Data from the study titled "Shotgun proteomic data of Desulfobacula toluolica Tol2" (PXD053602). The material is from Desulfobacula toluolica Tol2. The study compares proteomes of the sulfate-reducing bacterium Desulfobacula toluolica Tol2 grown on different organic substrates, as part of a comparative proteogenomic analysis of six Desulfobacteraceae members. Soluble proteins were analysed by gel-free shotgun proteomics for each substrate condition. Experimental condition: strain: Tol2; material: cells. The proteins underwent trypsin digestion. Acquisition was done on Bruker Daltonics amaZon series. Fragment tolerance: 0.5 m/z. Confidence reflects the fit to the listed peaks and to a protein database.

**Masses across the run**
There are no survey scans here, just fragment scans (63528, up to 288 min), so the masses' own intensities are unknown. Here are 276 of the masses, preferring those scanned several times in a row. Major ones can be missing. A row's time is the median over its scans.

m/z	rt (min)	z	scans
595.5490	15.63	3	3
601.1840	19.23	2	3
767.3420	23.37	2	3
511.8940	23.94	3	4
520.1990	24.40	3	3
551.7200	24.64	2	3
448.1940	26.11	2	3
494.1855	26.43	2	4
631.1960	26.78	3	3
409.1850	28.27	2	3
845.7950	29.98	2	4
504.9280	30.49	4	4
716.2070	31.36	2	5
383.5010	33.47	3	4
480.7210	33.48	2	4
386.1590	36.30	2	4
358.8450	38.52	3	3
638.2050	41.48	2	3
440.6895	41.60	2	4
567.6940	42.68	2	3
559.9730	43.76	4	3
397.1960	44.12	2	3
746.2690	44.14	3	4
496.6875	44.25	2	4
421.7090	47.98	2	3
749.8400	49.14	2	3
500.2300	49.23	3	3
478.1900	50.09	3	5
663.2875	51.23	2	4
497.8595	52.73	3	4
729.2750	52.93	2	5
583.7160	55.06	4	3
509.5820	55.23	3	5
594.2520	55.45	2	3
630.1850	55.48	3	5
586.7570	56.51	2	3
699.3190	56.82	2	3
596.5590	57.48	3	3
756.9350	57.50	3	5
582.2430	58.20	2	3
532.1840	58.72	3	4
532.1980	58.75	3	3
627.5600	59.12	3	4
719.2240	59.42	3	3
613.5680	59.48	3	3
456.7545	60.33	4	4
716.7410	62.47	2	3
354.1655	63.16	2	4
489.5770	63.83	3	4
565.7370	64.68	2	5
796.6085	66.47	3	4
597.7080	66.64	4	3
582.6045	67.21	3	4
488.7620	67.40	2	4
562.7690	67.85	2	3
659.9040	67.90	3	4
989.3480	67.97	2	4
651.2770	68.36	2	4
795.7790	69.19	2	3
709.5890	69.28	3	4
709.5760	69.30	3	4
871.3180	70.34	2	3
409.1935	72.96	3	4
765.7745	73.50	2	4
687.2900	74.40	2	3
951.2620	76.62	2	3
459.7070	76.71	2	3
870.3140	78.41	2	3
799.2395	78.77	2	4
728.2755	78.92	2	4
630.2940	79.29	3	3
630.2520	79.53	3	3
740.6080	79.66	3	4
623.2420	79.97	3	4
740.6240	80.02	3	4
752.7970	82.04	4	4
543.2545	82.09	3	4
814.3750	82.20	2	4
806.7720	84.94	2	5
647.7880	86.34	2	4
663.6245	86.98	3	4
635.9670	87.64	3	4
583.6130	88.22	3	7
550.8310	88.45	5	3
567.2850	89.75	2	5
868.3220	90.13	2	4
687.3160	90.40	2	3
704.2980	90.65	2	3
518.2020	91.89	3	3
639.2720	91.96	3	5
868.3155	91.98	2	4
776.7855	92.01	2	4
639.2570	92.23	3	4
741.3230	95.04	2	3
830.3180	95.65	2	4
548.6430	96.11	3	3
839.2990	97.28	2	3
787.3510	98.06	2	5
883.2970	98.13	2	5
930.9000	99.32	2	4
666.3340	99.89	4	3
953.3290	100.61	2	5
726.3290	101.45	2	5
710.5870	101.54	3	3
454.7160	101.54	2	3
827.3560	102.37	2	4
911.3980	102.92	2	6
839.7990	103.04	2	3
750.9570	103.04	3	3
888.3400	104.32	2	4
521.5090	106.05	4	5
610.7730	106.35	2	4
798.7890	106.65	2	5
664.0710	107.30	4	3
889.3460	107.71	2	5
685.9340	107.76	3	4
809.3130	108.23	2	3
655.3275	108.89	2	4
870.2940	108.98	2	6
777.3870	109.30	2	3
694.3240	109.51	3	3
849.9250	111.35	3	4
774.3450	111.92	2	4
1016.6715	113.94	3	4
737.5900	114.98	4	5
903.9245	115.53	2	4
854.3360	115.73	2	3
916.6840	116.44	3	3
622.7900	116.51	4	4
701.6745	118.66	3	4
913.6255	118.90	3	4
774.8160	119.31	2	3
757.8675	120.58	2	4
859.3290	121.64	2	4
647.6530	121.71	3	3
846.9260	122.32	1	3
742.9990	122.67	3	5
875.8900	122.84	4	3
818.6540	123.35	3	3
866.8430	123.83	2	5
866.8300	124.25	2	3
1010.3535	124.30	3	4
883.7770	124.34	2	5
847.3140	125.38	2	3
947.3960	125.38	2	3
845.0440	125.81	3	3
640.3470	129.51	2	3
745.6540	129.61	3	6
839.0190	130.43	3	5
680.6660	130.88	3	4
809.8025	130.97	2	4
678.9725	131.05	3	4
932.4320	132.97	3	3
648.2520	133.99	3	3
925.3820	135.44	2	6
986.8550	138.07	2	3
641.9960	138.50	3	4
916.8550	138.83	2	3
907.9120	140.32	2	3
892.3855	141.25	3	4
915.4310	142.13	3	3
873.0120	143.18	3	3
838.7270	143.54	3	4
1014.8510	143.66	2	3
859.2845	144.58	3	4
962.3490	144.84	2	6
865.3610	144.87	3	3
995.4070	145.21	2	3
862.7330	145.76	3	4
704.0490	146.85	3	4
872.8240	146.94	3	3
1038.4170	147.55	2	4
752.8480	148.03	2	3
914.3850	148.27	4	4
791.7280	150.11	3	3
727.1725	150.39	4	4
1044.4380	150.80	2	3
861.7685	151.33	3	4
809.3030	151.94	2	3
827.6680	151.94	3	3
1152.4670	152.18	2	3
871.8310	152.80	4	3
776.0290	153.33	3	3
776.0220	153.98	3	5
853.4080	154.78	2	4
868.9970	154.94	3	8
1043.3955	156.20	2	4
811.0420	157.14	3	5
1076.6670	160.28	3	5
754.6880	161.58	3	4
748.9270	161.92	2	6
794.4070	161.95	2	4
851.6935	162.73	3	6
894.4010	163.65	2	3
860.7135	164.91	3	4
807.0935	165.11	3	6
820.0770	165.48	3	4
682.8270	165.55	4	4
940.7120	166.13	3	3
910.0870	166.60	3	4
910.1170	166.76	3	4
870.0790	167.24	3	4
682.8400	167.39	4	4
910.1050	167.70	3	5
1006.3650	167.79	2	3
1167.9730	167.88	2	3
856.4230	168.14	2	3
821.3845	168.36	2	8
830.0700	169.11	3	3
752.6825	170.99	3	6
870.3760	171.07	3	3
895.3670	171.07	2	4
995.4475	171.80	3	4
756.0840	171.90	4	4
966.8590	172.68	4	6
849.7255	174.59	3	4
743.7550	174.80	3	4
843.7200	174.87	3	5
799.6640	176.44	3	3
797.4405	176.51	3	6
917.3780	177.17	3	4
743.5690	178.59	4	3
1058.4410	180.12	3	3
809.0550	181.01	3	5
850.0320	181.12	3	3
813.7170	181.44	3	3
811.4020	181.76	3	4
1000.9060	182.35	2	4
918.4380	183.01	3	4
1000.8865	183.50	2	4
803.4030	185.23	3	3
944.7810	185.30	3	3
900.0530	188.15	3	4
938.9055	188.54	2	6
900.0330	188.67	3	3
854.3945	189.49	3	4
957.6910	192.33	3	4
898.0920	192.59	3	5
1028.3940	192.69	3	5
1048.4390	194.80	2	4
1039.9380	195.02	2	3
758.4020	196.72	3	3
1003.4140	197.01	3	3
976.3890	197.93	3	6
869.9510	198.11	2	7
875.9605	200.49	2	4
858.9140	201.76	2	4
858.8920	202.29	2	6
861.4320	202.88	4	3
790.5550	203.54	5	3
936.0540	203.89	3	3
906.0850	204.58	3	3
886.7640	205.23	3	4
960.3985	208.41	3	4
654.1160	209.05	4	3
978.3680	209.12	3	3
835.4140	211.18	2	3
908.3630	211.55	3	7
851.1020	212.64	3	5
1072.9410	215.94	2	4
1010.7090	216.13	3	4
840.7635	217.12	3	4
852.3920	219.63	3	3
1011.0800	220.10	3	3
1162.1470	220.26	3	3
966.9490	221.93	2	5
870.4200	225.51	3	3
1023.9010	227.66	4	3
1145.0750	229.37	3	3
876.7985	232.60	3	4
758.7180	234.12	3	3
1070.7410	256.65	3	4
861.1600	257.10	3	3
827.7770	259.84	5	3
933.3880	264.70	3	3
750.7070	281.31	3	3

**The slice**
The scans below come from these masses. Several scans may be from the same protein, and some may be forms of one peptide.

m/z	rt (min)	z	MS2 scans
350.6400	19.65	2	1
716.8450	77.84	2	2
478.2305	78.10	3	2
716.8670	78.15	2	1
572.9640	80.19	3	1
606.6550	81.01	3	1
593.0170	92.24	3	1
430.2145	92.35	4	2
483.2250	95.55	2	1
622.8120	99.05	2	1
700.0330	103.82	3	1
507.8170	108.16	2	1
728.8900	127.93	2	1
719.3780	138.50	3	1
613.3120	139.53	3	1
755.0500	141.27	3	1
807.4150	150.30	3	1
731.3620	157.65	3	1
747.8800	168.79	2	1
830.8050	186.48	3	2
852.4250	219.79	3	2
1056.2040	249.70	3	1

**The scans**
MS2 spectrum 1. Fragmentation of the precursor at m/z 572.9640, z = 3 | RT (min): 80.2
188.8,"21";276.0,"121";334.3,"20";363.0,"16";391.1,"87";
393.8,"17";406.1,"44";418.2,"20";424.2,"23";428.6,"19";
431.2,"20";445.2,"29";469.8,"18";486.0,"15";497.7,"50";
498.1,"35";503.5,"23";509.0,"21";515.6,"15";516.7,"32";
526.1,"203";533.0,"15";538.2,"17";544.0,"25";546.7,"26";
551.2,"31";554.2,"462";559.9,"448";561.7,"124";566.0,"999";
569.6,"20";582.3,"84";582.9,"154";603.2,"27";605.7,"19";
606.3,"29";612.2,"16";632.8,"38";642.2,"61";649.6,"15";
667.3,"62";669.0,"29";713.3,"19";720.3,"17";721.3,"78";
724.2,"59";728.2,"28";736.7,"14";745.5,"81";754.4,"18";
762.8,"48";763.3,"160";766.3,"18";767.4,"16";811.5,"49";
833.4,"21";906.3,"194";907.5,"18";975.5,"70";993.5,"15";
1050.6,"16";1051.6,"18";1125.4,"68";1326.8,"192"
First choice: IIAHPVFQSGIYDTR (very strong)
Fragment matches: 276.0 (y2), 391.1 (y3), 554.2 (y4), 667.3 (y5), 724.2 (y6), 811.5 (y7), 406.1 (y7^2+), 544.0 (y9^2+), 745.5 (y13^2+), 906.3 (b8), 993.5 (b9), 526.1 (b10^2+), 582.3 (b11^2+), 1326.8 (b12), 721.3 (b13^2+), 632.8 (y11-18^2+), 975.5 (b9-18), 516.7 (b10-18^2+), 762.8 (b14-18^2+)

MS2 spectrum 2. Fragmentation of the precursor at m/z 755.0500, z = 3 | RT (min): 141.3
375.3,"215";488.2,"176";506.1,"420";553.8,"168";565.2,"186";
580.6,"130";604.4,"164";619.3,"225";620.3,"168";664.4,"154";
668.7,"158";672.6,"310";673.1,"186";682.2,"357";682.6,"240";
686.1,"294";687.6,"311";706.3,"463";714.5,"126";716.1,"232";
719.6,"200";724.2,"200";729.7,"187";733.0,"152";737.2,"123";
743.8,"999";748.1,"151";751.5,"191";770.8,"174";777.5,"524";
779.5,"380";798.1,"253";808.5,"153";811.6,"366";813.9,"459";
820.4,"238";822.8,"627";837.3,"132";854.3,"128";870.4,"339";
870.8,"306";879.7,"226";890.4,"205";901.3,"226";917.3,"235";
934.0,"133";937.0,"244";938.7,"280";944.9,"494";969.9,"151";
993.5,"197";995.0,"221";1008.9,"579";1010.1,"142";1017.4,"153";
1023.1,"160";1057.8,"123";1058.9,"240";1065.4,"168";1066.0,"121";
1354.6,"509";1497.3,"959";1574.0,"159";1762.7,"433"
First choice: NPISVHPDTPVSEIASLMVEK (very strong)
Fragment matches: 375.3 (y3), 506.1 (y4), 619.3 (y5), 706.3 (y6), 777.5 (y7), 890.4 (y8), 553.8 (y10^2+), 808.5 (y15^2+), 969.9 (y18^2+), 687.6 (b13^2+), 743.8 (b14^2+), 779.5 (b15^2+), 822.8 (b16^2+), 879.7 (b17^2+), 944.9 (b18^2+), 1058.9 (b20^2+), 488.2 (y4-18), 813.9 (b16-18^2+)

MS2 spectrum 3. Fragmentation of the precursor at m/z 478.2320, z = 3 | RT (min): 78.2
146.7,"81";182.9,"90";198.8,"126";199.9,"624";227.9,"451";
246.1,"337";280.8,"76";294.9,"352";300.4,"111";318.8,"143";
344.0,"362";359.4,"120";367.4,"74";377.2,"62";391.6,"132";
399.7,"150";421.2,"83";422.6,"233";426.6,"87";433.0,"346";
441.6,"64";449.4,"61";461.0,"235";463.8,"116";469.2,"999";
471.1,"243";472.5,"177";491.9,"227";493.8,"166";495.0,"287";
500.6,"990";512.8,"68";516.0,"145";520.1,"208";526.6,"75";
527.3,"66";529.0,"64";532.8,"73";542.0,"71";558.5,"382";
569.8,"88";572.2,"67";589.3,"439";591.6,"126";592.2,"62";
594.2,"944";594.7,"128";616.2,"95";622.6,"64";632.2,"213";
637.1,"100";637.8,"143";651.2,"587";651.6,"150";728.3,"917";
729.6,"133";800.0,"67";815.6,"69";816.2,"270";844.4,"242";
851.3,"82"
First choice: MGEDGKLLPMDVK (very strong)
Fragment matches: 246.1 (y2), 589.3 (y5), 815.6 (y7), 500.6 (y9^2+), 558.5 (y10^2+), 622.6 (y11^2+), 651.2 (y12^2+), 433.0 (b4), 844.4 (b8), 422.6 (b8^2+), 471.1 (b9^2+), 594.2 (b11^2+), 572.2 (y5-17), 491.9 (y9-18^2+ or y4)

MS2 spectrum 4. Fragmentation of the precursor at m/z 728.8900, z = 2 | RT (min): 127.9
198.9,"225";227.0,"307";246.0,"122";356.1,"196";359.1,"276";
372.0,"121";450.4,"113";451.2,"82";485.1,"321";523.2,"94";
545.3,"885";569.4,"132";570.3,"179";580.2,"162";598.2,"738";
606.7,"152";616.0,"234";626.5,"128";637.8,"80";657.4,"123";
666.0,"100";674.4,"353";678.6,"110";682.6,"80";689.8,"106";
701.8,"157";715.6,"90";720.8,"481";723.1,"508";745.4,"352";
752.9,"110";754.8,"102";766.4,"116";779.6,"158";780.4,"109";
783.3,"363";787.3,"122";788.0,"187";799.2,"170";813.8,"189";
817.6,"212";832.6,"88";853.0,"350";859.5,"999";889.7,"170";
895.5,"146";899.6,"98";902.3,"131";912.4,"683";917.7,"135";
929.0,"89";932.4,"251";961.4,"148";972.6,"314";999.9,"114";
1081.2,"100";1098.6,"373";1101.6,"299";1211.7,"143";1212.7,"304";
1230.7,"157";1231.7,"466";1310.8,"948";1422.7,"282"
First choice: IIEEINAEWLVK (very strong)
Fragment matches: 246.0 (y2), 359.1 (y3), 545.3 (y4), 674.4 (y5), 745.4 (y6), 859.5 (y7), 972.6 (y8), 1101.6 (y9), 1230.7 (y10), 616.0 (y10^2+), 227.0 (b2), 356.1 (b3), 485.1 (b4), 598.2 (b5), 783.3 (b7), 912.4 (b8), 1098.6 (b9), 1211.7 (b10), 1310.8 (b11), 657.4 (y5-17), 580.2 (b5-18), 766.4 (b7-17), 895.5 (b8-17), 570.3 (a5), 720.8 (parent-17^2+)

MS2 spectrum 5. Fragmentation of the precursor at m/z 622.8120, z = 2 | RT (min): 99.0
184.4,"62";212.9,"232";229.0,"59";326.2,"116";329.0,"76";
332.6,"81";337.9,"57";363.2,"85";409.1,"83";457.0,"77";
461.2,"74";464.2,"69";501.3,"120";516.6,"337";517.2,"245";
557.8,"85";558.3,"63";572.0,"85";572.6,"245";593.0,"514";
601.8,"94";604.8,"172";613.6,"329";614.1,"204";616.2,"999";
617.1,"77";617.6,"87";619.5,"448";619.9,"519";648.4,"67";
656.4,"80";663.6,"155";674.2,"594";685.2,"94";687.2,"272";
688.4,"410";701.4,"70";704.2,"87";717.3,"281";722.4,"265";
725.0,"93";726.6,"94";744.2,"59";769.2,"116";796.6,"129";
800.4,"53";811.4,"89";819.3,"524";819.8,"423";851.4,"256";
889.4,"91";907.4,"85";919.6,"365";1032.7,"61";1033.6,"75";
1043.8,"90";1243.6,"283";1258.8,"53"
First choice: VLITMDAYYR (very strong)
Fragment matches: 337.9 (y2), 501.3 (y3), 687.2 (y5), 919.6 (y7), 516.6 (y8^2+), 212.9 (b2), 326.2 (b3), 558.3 (b5), 744.2 (b7), 907.4 (b8), 800.4 (y6-18), 409.1 (b4-18), 656.4 (b6-17), 889.4 (b8-18), 613.6 (parent-18^2+)

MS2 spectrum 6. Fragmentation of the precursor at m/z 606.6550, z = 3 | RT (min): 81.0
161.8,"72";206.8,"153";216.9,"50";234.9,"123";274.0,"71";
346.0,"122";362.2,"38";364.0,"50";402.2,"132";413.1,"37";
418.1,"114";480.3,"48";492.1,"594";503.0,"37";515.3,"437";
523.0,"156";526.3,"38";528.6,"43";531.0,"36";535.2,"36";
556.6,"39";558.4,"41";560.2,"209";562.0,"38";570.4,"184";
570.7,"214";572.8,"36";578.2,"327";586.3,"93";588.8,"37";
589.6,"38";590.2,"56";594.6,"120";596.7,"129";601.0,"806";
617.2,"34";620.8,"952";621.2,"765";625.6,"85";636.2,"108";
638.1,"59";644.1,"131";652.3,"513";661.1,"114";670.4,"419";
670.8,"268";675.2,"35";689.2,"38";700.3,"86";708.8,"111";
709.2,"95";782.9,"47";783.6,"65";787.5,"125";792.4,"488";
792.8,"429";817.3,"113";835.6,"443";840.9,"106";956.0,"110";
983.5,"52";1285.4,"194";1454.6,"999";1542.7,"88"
First choice: FSEDVTRPVSNAIQVR (very strong)
Fragment matches: 274.0 (y2), 402.2 (y3), 515.3 (y4), 586.3 (y5), 700.3 (y6), 787.5 (y7), 983.5 (y9), 492.1 (y9^2+), 570.7 (y10^2+), 620.8 (y11^2+), 670.4 (y12^2+), 1454.6 (y13), 792.4 (y14^2+), 528.6 (y14^3+), 234.9 (b2), 364.0 (b3), 578.2 (b5), 418.1 (b7^2+), 652.3 (b12^2+), 708.8 (b13^2+), 783.6 (y14-18^2+), 216.9 (b2-18), 346.0 (b3-18), 817.3 (b7-18), 560.2 (b5-18 or b10^2+), 835.6 (b7 or y15^2+), 601.0 (parent-18^3+)

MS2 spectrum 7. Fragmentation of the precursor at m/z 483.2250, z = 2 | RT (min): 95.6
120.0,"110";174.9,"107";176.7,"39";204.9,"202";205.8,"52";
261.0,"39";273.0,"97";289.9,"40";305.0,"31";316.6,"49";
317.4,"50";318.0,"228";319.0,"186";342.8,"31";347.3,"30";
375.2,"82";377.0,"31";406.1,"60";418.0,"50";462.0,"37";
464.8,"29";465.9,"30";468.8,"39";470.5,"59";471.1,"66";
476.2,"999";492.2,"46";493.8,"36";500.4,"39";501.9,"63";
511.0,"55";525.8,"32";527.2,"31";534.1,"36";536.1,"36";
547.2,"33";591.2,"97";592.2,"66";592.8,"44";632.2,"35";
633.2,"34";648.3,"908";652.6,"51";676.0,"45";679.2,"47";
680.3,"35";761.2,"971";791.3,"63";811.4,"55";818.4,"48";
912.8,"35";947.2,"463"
First choice: FGLGDWDR (very strong)
Fragment matches: 174.9 (y1), 476.2 (y3), 591.2 (y4), 648.3 (y5), 761.2 (y6), 818.4 (y7), 204.9 (b2), 318.0 (b3), 375.2 (b4), 791.3 (b7), 273.0 (y2-17)

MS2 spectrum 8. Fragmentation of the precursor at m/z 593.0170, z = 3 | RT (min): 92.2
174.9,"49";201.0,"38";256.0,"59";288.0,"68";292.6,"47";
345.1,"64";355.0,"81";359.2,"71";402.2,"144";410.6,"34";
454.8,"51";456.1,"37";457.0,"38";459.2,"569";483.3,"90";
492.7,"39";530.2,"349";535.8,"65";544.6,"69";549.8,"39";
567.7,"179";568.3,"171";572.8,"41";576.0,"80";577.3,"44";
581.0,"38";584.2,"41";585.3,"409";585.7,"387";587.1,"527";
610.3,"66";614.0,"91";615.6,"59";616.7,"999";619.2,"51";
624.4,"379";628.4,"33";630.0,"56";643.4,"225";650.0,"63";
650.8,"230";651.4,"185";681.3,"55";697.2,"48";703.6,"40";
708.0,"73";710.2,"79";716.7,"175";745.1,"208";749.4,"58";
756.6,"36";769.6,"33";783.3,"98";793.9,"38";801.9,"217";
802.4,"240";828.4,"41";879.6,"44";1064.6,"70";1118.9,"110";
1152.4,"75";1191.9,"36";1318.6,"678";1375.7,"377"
First choice: VLLKPASPGTGLIAGGGIR (very strong)
Fragment matches: 174.9 (y1), 288.0 (y2), 345.1 (y3), 402.2 (y4), 459.2 (y5), 530.2 (y6), 643.4 (y7), 614.0 (y14^2+), 783.3 (y17^2+), 355.0 (b7^2+), 483.3 (b10^2+), 567.7 (b12^2+), 624.4 (b13^2+), 1318.6 (b14), 1375.7 (b15), 716.7 (b16^2+), 745.1 (b17^2+), 802.4 (b18^2+), 650.8 (b14-18^2+), 587.1 (parent-18^3+)

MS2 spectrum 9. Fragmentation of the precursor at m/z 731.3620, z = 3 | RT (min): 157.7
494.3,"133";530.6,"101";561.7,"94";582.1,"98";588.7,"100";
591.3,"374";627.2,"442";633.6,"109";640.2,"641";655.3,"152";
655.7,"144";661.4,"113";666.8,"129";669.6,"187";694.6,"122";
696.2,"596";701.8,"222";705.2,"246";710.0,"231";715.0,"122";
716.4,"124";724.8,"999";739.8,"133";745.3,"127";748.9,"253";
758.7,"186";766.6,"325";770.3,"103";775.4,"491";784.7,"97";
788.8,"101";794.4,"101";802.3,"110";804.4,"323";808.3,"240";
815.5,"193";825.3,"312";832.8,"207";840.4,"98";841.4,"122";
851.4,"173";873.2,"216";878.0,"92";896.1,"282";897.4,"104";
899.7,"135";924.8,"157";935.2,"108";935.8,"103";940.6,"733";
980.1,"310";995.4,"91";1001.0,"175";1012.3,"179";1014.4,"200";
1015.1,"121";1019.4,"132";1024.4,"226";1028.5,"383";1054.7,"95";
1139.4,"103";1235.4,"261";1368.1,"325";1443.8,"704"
First choice: HGEAWDEADKLGLEFFLSK (very strong)
Fragment matches: 494.3 (y4), 770.3 (y6), 940.6 (y8), 591.3 (y10^2+), 748.9 (y13^2+), 899.7 (y15^2+), 935.2 (y16^2+), 696.2 (b6), 825.3 (b7), 1139.4 (b10), 627.2 (b11^2+), 655.3 (b12^2+), 980.1 (b17^2+)

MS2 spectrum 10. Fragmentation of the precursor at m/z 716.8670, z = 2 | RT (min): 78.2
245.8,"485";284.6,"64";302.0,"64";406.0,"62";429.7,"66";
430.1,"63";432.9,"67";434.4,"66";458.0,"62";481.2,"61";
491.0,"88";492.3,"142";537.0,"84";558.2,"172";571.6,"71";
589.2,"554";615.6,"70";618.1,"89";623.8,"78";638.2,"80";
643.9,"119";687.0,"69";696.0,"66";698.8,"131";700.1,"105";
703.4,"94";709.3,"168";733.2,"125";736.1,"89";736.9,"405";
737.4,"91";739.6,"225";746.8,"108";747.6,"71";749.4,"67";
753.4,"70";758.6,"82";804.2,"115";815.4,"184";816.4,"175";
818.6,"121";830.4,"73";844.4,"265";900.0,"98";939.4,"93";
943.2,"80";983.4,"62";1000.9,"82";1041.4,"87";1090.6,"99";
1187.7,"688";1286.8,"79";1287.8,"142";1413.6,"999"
Same neutral mass as scan 3, at another charge and at about the same time. Shared peaks include that scan's b8, y5, y7 and y10^2+.
First choice: MGEDGKLLPMDVK (very strong)
Fragment matches: 492.3 (y4), 589.2 (y5), 815.4 (y7), 558.2 (y10^2+), 844.4 (b8), 537.0 (b10^2+), 1187.7 (b11), 643.9 (b12^2+), 703.4 (a7)

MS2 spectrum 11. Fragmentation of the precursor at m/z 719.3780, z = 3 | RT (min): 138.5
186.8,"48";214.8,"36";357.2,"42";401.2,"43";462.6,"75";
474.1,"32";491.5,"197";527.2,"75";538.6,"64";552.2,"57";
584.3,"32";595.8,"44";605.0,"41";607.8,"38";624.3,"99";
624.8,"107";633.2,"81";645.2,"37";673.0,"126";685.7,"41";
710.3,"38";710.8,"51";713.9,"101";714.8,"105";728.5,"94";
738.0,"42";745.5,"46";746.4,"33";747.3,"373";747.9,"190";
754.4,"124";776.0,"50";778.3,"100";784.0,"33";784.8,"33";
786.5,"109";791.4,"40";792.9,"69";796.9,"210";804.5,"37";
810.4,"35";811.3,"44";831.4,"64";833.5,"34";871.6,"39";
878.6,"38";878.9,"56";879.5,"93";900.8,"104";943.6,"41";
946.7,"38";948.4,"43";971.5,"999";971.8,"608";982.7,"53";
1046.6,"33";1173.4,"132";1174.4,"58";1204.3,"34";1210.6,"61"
First choice: TIGEYVFVGHAPMAVNIPLK (very strong)
Fragment matches: 357.2 (y3), 584.3 (y5), 754.4 (y7), 982.7 (y9), 527.2 (y10^2+), 595.8 (y11^2+), 624.8 (y12^2+), 747.3 (y14^2+), 796.9 (y15^2+), 878.6 (y16^2+), 971.5 (y18^2+), 401.2 (b4), 810.4 (b7), 552.2 (b10^2+), 900.8 (b17^2+), 948.4 (b9-18), 728.5 (b14-18^2+), 778.3 (b15-18^2+ or b15-17^2+)

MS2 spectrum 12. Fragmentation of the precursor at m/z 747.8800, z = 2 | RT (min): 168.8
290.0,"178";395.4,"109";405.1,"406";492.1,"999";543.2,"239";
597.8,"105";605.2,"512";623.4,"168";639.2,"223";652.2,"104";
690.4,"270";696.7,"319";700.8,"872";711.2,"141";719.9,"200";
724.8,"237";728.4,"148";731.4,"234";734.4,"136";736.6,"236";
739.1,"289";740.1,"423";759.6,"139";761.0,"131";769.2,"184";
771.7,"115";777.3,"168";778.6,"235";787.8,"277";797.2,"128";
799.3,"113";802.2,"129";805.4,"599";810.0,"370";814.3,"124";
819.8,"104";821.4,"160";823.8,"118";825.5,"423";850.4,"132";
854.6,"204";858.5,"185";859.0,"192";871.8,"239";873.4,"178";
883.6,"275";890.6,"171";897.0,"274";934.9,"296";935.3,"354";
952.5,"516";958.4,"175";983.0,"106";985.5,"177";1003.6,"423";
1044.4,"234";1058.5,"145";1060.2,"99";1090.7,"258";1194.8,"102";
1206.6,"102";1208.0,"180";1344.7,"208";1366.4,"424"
First choice: ALNMLFSLLSDDR (weak); else ALNMLFSILSDDR (weak)
Fragment matches (top candidate): 290.0 (y2), 405.1 (y3), 492.1 (y4), 605.2 (y5), 805.4 (y7), 952.5 (y8), 543.2 (b5), 690.4 (b6), 777.3 (b7), 890.6 (b8), 1003.6 (b9), 1090.7 (b10), 873.4 (b8-17), 985.5 (b9-18), 739.1 (parent-18^2+)

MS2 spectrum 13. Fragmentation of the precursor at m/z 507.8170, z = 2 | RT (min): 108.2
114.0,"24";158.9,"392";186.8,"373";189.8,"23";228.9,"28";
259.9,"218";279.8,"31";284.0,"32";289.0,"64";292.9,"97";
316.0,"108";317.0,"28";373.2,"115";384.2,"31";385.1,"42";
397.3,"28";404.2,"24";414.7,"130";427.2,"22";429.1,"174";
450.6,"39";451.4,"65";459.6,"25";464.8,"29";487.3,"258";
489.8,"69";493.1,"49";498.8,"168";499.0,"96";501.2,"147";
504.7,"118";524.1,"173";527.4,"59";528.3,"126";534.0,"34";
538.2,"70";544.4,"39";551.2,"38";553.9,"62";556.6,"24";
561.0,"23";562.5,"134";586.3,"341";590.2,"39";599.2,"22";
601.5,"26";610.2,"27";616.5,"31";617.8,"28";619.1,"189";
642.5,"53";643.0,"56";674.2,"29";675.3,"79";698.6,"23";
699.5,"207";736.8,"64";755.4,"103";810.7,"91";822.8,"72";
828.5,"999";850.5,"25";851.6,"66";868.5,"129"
First choice: SVELVNLLK (very strong)
Fragment matches: 373.2 (y3), 487.3 (y4), 586.3 (y5), 699.5 (y6), 828.5 (y7), 414.7 (y7^2+), 186.8 (b2), 316.0 (b3), 429.1 (b4), 528.3 (b5), 755.4 (b7), 868.5 (b8), 850.5 (b8-18), 851.6 (b8-17), 158.9 (a2), 498.8 (parent-18^2+)

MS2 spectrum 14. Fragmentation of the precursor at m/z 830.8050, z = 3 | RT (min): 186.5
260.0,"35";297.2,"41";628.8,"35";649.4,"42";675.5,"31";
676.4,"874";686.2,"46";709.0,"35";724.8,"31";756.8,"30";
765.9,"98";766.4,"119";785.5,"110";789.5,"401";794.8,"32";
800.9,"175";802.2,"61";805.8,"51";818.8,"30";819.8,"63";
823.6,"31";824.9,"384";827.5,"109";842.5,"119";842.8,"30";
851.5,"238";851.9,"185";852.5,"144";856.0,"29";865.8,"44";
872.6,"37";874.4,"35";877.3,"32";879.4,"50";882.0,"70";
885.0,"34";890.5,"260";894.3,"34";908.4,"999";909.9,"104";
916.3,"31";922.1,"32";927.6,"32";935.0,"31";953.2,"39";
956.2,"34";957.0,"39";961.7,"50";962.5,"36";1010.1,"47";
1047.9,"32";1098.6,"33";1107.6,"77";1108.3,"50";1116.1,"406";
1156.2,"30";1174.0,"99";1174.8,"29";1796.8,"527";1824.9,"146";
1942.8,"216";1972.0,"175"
First choice: NPLHVLDSALLGADIATIPYGVLK (strong)
Fragment matches: 676.4 (y6), 890.5 (y8), 961.7 (y9), 709.0 (b14^2+), 765.9 (b15^2+), 800.9 (b16^2+), 908.4 (b18^2+), 1116.1 (b22^2+), 872.6 (y8-18), 297.2 (a3), 789.5 (y7 or b7), 842.5 (b17-18^2+ or y17-18^2+), 851.5 (y17^2+ or b17^2+), 824.9 (parent-18^3+), 962.5 (y9 13C)

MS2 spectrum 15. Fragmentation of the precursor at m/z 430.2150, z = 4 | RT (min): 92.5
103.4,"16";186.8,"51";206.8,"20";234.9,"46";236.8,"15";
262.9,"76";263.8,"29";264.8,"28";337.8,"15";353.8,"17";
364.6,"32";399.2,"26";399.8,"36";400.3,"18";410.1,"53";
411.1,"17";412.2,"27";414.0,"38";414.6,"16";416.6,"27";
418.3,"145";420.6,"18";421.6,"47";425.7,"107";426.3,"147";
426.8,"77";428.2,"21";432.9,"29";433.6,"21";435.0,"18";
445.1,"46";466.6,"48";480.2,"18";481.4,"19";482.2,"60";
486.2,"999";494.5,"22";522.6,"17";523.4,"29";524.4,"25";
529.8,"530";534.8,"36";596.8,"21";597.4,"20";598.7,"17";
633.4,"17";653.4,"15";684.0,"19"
First choice: MMFLHAHGPGLIHTR (very strong)
Fragment matches: 494.5 (y9^2+), 486.2 (y13^3+), 262.9 (b2), 410.1 (b3), 596.8 (b11^2+), 234.9 (a2), 529.8 (y10^2+ or y14^3+), 411.1 (b3 13C)

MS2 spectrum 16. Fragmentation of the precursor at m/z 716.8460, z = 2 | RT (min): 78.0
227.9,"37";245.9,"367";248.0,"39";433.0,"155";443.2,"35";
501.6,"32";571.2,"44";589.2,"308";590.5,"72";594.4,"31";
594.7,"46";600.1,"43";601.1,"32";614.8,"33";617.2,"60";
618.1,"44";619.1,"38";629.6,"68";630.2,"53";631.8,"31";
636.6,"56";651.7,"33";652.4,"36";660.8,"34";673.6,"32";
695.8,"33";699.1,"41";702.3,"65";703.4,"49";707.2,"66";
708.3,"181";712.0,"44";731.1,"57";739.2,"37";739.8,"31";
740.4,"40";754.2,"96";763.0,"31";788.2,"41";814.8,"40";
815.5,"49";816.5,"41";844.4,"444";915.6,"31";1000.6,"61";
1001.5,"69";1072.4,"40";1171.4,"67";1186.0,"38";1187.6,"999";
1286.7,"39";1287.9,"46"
Same neutral mass as scan 3, at another charge and at about the same time. Shared peaks include scan 3's b4, b8, y2, y5 and y7.
First choice: MGEDGKLLPMDVK (very strong)
Fragment matches: 245.9 (y2), 589.2 (y5), 702.3 (y6), 815.5 (y7), 1000.6 (y9), 433.0 (b4), 731.1 (b7), 844.4 (b8), 1072.4 (b10), 1187.6 (b11), 571.2 (y5-18), 600.1 (b6-18)

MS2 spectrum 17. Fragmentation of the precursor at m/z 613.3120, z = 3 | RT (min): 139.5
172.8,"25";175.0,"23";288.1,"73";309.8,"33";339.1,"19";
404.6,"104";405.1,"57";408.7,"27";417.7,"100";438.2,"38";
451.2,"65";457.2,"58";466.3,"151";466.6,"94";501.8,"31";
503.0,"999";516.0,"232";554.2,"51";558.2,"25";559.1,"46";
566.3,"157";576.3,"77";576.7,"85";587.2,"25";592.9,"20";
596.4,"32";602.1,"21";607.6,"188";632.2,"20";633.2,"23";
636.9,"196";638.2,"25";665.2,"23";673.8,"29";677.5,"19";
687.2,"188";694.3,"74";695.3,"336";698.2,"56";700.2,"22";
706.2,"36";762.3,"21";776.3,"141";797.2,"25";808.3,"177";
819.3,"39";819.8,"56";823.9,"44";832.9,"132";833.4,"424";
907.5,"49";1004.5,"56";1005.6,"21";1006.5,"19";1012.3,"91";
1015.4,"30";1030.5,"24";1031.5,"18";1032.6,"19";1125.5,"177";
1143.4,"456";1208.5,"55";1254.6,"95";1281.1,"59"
First choice: KWETAAFPVIEDYIR (very strong)
Fragment matches: 175.0 (y1), 288.1 (y2), 451.2 (y3), 566.3 (y4), 695.3 (y5), 808.3 (y6), 404.6 (y6^2+), 907.5 (y7), 1004.5 (y8), 503.0 (y8^2+), 576.7 (y9^2+), 762.3 (y13^2+), 687.2 (b6), 417.7 (b7^2+), 466.3 (b8^2+), 1030.5 (b9), 516.0 (b9^2+), 1143.4 (b10), 636.9 (b11^2+), 694.3 (b12^2+), 776.3 (b13^2+), 832.9 (b14^2+), 638.2 (y11-18^2+), 408.7 (b7-18^2+), 457.2 (b8-18^2+), 1125.5 (b10-18), 1254.6 (b11-18), 607.6 (parent-18^3+), 1005.6 (y8 13C), 1031.5 (b9 13C)

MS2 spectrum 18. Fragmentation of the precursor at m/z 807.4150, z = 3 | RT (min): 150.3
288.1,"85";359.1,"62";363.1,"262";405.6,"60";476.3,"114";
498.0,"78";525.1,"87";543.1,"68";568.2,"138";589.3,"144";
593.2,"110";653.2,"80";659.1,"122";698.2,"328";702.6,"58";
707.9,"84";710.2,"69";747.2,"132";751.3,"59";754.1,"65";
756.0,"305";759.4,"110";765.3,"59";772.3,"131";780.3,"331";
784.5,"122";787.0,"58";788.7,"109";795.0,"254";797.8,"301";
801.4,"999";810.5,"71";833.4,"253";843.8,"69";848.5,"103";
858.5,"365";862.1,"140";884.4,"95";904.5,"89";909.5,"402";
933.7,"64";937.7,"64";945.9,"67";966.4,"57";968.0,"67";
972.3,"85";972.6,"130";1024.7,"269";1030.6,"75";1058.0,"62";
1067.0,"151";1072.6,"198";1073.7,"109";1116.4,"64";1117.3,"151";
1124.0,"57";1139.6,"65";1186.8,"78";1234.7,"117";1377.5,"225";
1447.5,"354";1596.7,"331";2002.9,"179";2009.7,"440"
First choice: KGIDAVLLVDPYYNGPSSLEIR selected as M+1 (strong)
Fragment matches: 288.1 (y2), 801.4 (y7), 972.6 (y9), 568.2 (y10^2+), 698.2 (y12^2+), 756.0 (y13^2+), 862.1 (y15^2+), 968.0 (y17^2+), 810.5 (b8), 405.6 (b8^2+), 909.5 (b9), 1024.7 (b10), 1447.5 (b13), 945.9 (b18^2+), 2002.9 (b19), 1067.0 (b20^2+), 784.5 (y7-17), 1377.5 (y12-18), 772.3 (b14-18^2+), 747.2 (y13-18^2+ or y13-17^2+), 858.5 (y8 or b16^2+), 1117.3 (y20^2+ or y10-18)

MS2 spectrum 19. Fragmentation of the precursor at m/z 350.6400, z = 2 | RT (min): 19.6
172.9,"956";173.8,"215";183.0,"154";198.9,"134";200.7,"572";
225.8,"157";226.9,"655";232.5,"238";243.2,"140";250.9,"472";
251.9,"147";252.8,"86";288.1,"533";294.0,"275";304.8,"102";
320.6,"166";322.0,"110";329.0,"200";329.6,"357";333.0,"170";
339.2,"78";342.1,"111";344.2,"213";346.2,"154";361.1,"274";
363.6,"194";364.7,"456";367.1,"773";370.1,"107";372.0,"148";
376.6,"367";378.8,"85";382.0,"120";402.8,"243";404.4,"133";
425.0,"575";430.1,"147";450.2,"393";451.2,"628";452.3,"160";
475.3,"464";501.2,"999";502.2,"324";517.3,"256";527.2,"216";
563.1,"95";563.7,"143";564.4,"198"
First choice: not identified

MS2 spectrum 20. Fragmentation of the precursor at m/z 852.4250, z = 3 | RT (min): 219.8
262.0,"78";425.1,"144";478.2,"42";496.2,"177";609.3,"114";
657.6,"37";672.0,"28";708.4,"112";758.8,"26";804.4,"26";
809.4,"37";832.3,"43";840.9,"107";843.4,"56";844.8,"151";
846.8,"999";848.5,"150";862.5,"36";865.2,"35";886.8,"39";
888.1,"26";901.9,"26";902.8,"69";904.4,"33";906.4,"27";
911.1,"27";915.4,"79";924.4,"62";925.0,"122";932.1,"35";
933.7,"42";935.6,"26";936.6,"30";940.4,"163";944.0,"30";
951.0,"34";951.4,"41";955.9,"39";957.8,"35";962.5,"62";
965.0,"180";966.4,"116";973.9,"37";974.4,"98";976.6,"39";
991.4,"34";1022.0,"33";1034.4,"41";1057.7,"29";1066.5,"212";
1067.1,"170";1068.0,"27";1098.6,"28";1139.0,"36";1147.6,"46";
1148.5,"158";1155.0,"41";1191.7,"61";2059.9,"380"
First choice: APQTYDSVVQGIADIGMTVLAYSR (strong)
Fragment matches: 262.0 (y2), 425.1 (y3), 496.2 (y4), 609.3 (y5), 708.4 (y6), 809.4 (y7), 940.4 (y8), 924.4 (b18^2+), 974.4 (b19^2+), 2059.9 (b20), 1066.5 (b21^2+), 1147.6 (b22^2+), 478.2 (y4-18), 888.1 (y17-18^2+), 915.4 (b18-18^2+), 965.0 (b19-18^2+)

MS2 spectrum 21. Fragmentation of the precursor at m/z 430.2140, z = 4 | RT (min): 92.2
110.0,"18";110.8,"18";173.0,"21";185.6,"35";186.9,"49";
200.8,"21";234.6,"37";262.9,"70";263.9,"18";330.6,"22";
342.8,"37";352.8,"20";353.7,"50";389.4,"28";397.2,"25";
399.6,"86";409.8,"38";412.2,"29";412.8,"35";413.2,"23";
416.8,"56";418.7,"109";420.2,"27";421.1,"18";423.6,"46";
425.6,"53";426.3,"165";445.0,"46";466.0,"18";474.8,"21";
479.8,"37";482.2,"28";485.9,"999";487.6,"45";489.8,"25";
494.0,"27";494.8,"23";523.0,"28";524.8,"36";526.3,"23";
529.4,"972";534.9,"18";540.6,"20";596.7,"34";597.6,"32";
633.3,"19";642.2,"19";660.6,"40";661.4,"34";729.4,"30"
Same precursor as scan 15 and at about the same time. The peaks in common include that scan's b2, b3, b11^2+ and y13^3+.
First choice: MMFLHAHGPGLIHTR (very strong)
Fragment matches: 397.2 (y7^2+), 399.6 (y11^3+), 485.9 (y13^3+), 262.9 (b2), 409.8 (b3), 523.0 (b4), 596.7 (b11^2+), 529.4 (y10^2+ or y14^3+)

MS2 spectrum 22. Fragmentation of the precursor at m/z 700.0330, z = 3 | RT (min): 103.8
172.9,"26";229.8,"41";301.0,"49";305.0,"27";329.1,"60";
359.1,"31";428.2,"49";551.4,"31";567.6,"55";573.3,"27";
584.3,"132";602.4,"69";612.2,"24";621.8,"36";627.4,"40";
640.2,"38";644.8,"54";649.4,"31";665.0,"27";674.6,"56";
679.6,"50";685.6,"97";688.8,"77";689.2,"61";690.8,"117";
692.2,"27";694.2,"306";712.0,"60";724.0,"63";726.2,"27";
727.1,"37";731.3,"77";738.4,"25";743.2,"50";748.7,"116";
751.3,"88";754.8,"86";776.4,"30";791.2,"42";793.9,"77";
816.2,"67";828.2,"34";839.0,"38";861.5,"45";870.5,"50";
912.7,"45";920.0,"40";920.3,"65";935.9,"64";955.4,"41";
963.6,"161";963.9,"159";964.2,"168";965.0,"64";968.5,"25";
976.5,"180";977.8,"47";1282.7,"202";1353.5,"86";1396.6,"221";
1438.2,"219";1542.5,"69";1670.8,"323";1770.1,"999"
First choice: TAGVVYHPTQLDITDQVIK (very strong)
Fragment matches: 602.4 (y5), 754.8 (y13^2+), 1670.8 (y14), 1770.1 (y15), 963.6 (y17^2+), 329.1 (b4), 428.2 (b5), 1282.7 (b12), 748.7 (b14^2+), 870.5 (b16^2+), 920.3 (b17^2+), 976.5 (b18^2+), 573.3 (b6-18), 861.5 (b16-18^2+), 584.3 (b11^2+ or y5-18), 685.6 (y12^2+ or y6-18), 694.2 (parent-18^3+)

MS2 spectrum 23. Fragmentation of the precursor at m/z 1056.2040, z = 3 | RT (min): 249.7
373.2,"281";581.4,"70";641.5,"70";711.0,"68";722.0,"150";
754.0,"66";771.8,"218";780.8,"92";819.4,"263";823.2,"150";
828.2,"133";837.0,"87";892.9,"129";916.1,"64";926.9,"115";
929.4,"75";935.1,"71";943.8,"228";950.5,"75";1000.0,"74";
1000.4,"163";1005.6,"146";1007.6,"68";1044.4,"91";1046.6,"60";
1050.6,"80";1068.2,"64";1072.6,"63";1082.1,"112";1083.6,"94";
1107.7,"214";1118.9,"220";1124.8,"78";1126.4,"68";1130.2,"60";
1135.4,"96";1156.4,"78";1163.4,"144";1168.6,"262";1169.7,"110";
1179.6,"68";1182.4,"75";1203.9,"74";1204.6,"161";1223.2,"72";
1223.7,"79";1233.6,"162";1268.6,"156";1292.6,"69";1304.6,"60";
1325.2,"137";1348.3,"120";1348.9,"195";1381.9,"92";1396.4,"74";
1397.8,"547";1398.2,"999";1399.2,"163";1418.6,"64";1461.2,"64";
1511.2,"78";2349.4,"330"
First choice: FEEILEGIEEFSHILVLYWPHLVPEK (very strong)
Fragment matches: 373.2 (y3), 819.4 (y7), 1005.6 (y8), 1168.6 (y9), 641.5 (y10^2+), 916.1 (y15^2+), 1118.9 (y18^2+), 2349.4 (y19), 1203.9 (y20^2+), 1268.6 (y21^2+), 1325.2 (y22^2+), 780.8 (b13^2+), 943.8 (b16^2+), 1000.4 (b17^2+), 1223.2 (b20^2+), 1348.3 (b22^2+), 1398.2 (b23^2+), 1511.2 (b25^2+), 771.8 (b13-18^2+), 1072.6 (b18-18^2+), 1050.6 (parent-18^3+), 1169.7 (y9 13C)

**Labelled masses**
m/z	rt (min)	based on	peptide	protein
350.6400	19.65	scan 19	unknown	-
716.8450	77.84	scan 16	MGEDGKLLPMDVK	groS
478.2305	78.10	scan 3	MGEDGKLLPMDVK	groS
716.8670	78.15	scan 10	MGEDGKLLPMDVK	groS
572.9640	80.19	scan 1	IIAHPVFQSGIYDTR	pyc
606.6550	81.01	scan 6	FSEDVTRPVSNAIQVR	pyc
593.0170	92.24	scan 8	VLLKPASPGTGLIAGGGIR	rpsE
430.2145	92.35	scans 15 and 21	MMFLHAHGPGLIHTR	dctP3
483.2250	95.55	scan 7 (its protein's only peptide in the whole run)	FGLGDWDR	Putative TonB-dependent receptor (K0NFB5) (rests on one peptide)
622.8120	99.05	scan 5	VLITMDAYYR	acsA4
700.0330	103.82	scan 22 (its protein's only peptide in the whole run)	TAGVVYHPTQLDITDQVIK	skp (rests on one peptide)
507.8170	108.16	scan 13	SVELVNLLK	Uncharacterized solute-binding protein (K0NHP3)
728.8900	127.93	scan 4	IIEEINAEWLVK	dctP3
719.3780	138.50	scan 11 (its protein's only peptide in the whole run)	TIGEYVFVGHAPMAVNIPLK	Rhodanese-like protein (K0NCU6) (rests on one peptide)
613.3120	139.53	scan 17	KWETAAFPVIEDYIR	dctP3
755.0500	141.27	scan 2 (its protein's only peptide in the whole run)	NPISVHPDTPVSEIASLMVEK	CBS domain protein (K0NGM8) (rests on one peptide)
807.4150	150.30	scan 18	KGIDAVLLVDPYYNGPSSLEIR selected as M+1	dapA
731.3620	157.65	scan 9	HGEAWDEADKLGLEFFLSK	dctP3
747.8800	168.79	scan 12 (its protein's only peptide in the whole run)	ALNMLFSLLSDDR (I or L uncertain)	bssE (rests on one peptide)
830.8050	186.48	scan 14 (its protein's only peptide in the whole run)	NPLHVLDSALLGADIATIPYGVLK	talC (rests on one peptide)
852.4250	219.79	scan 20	APQTYDSVVQGIADIGMTVLAYSR	dctP3
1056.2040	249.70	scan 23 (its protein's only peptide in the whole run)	FEEILEGIEEFSHILVLYWPHLVPEK	Conserved uncharacterized protein, UPF0066 (K0NKI4) (rests on one peptide)

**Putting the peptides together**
- Scans 1 and 6: 2 peptides of pyruvate carboxylase (pyc, K0NHL7). These scans cover residues 334-349 and 436-450 of its 1227 residues.
- Scans 4, 9, 15, 17, 20 and 21: 5 peptides of DctP3: TRAP dicarboxylate transporter periplasmic binding protein (dctP3, K0NCX9). These scans cover residues 72-95, 137-151, 253-283 and 297-311 of its 331 residues.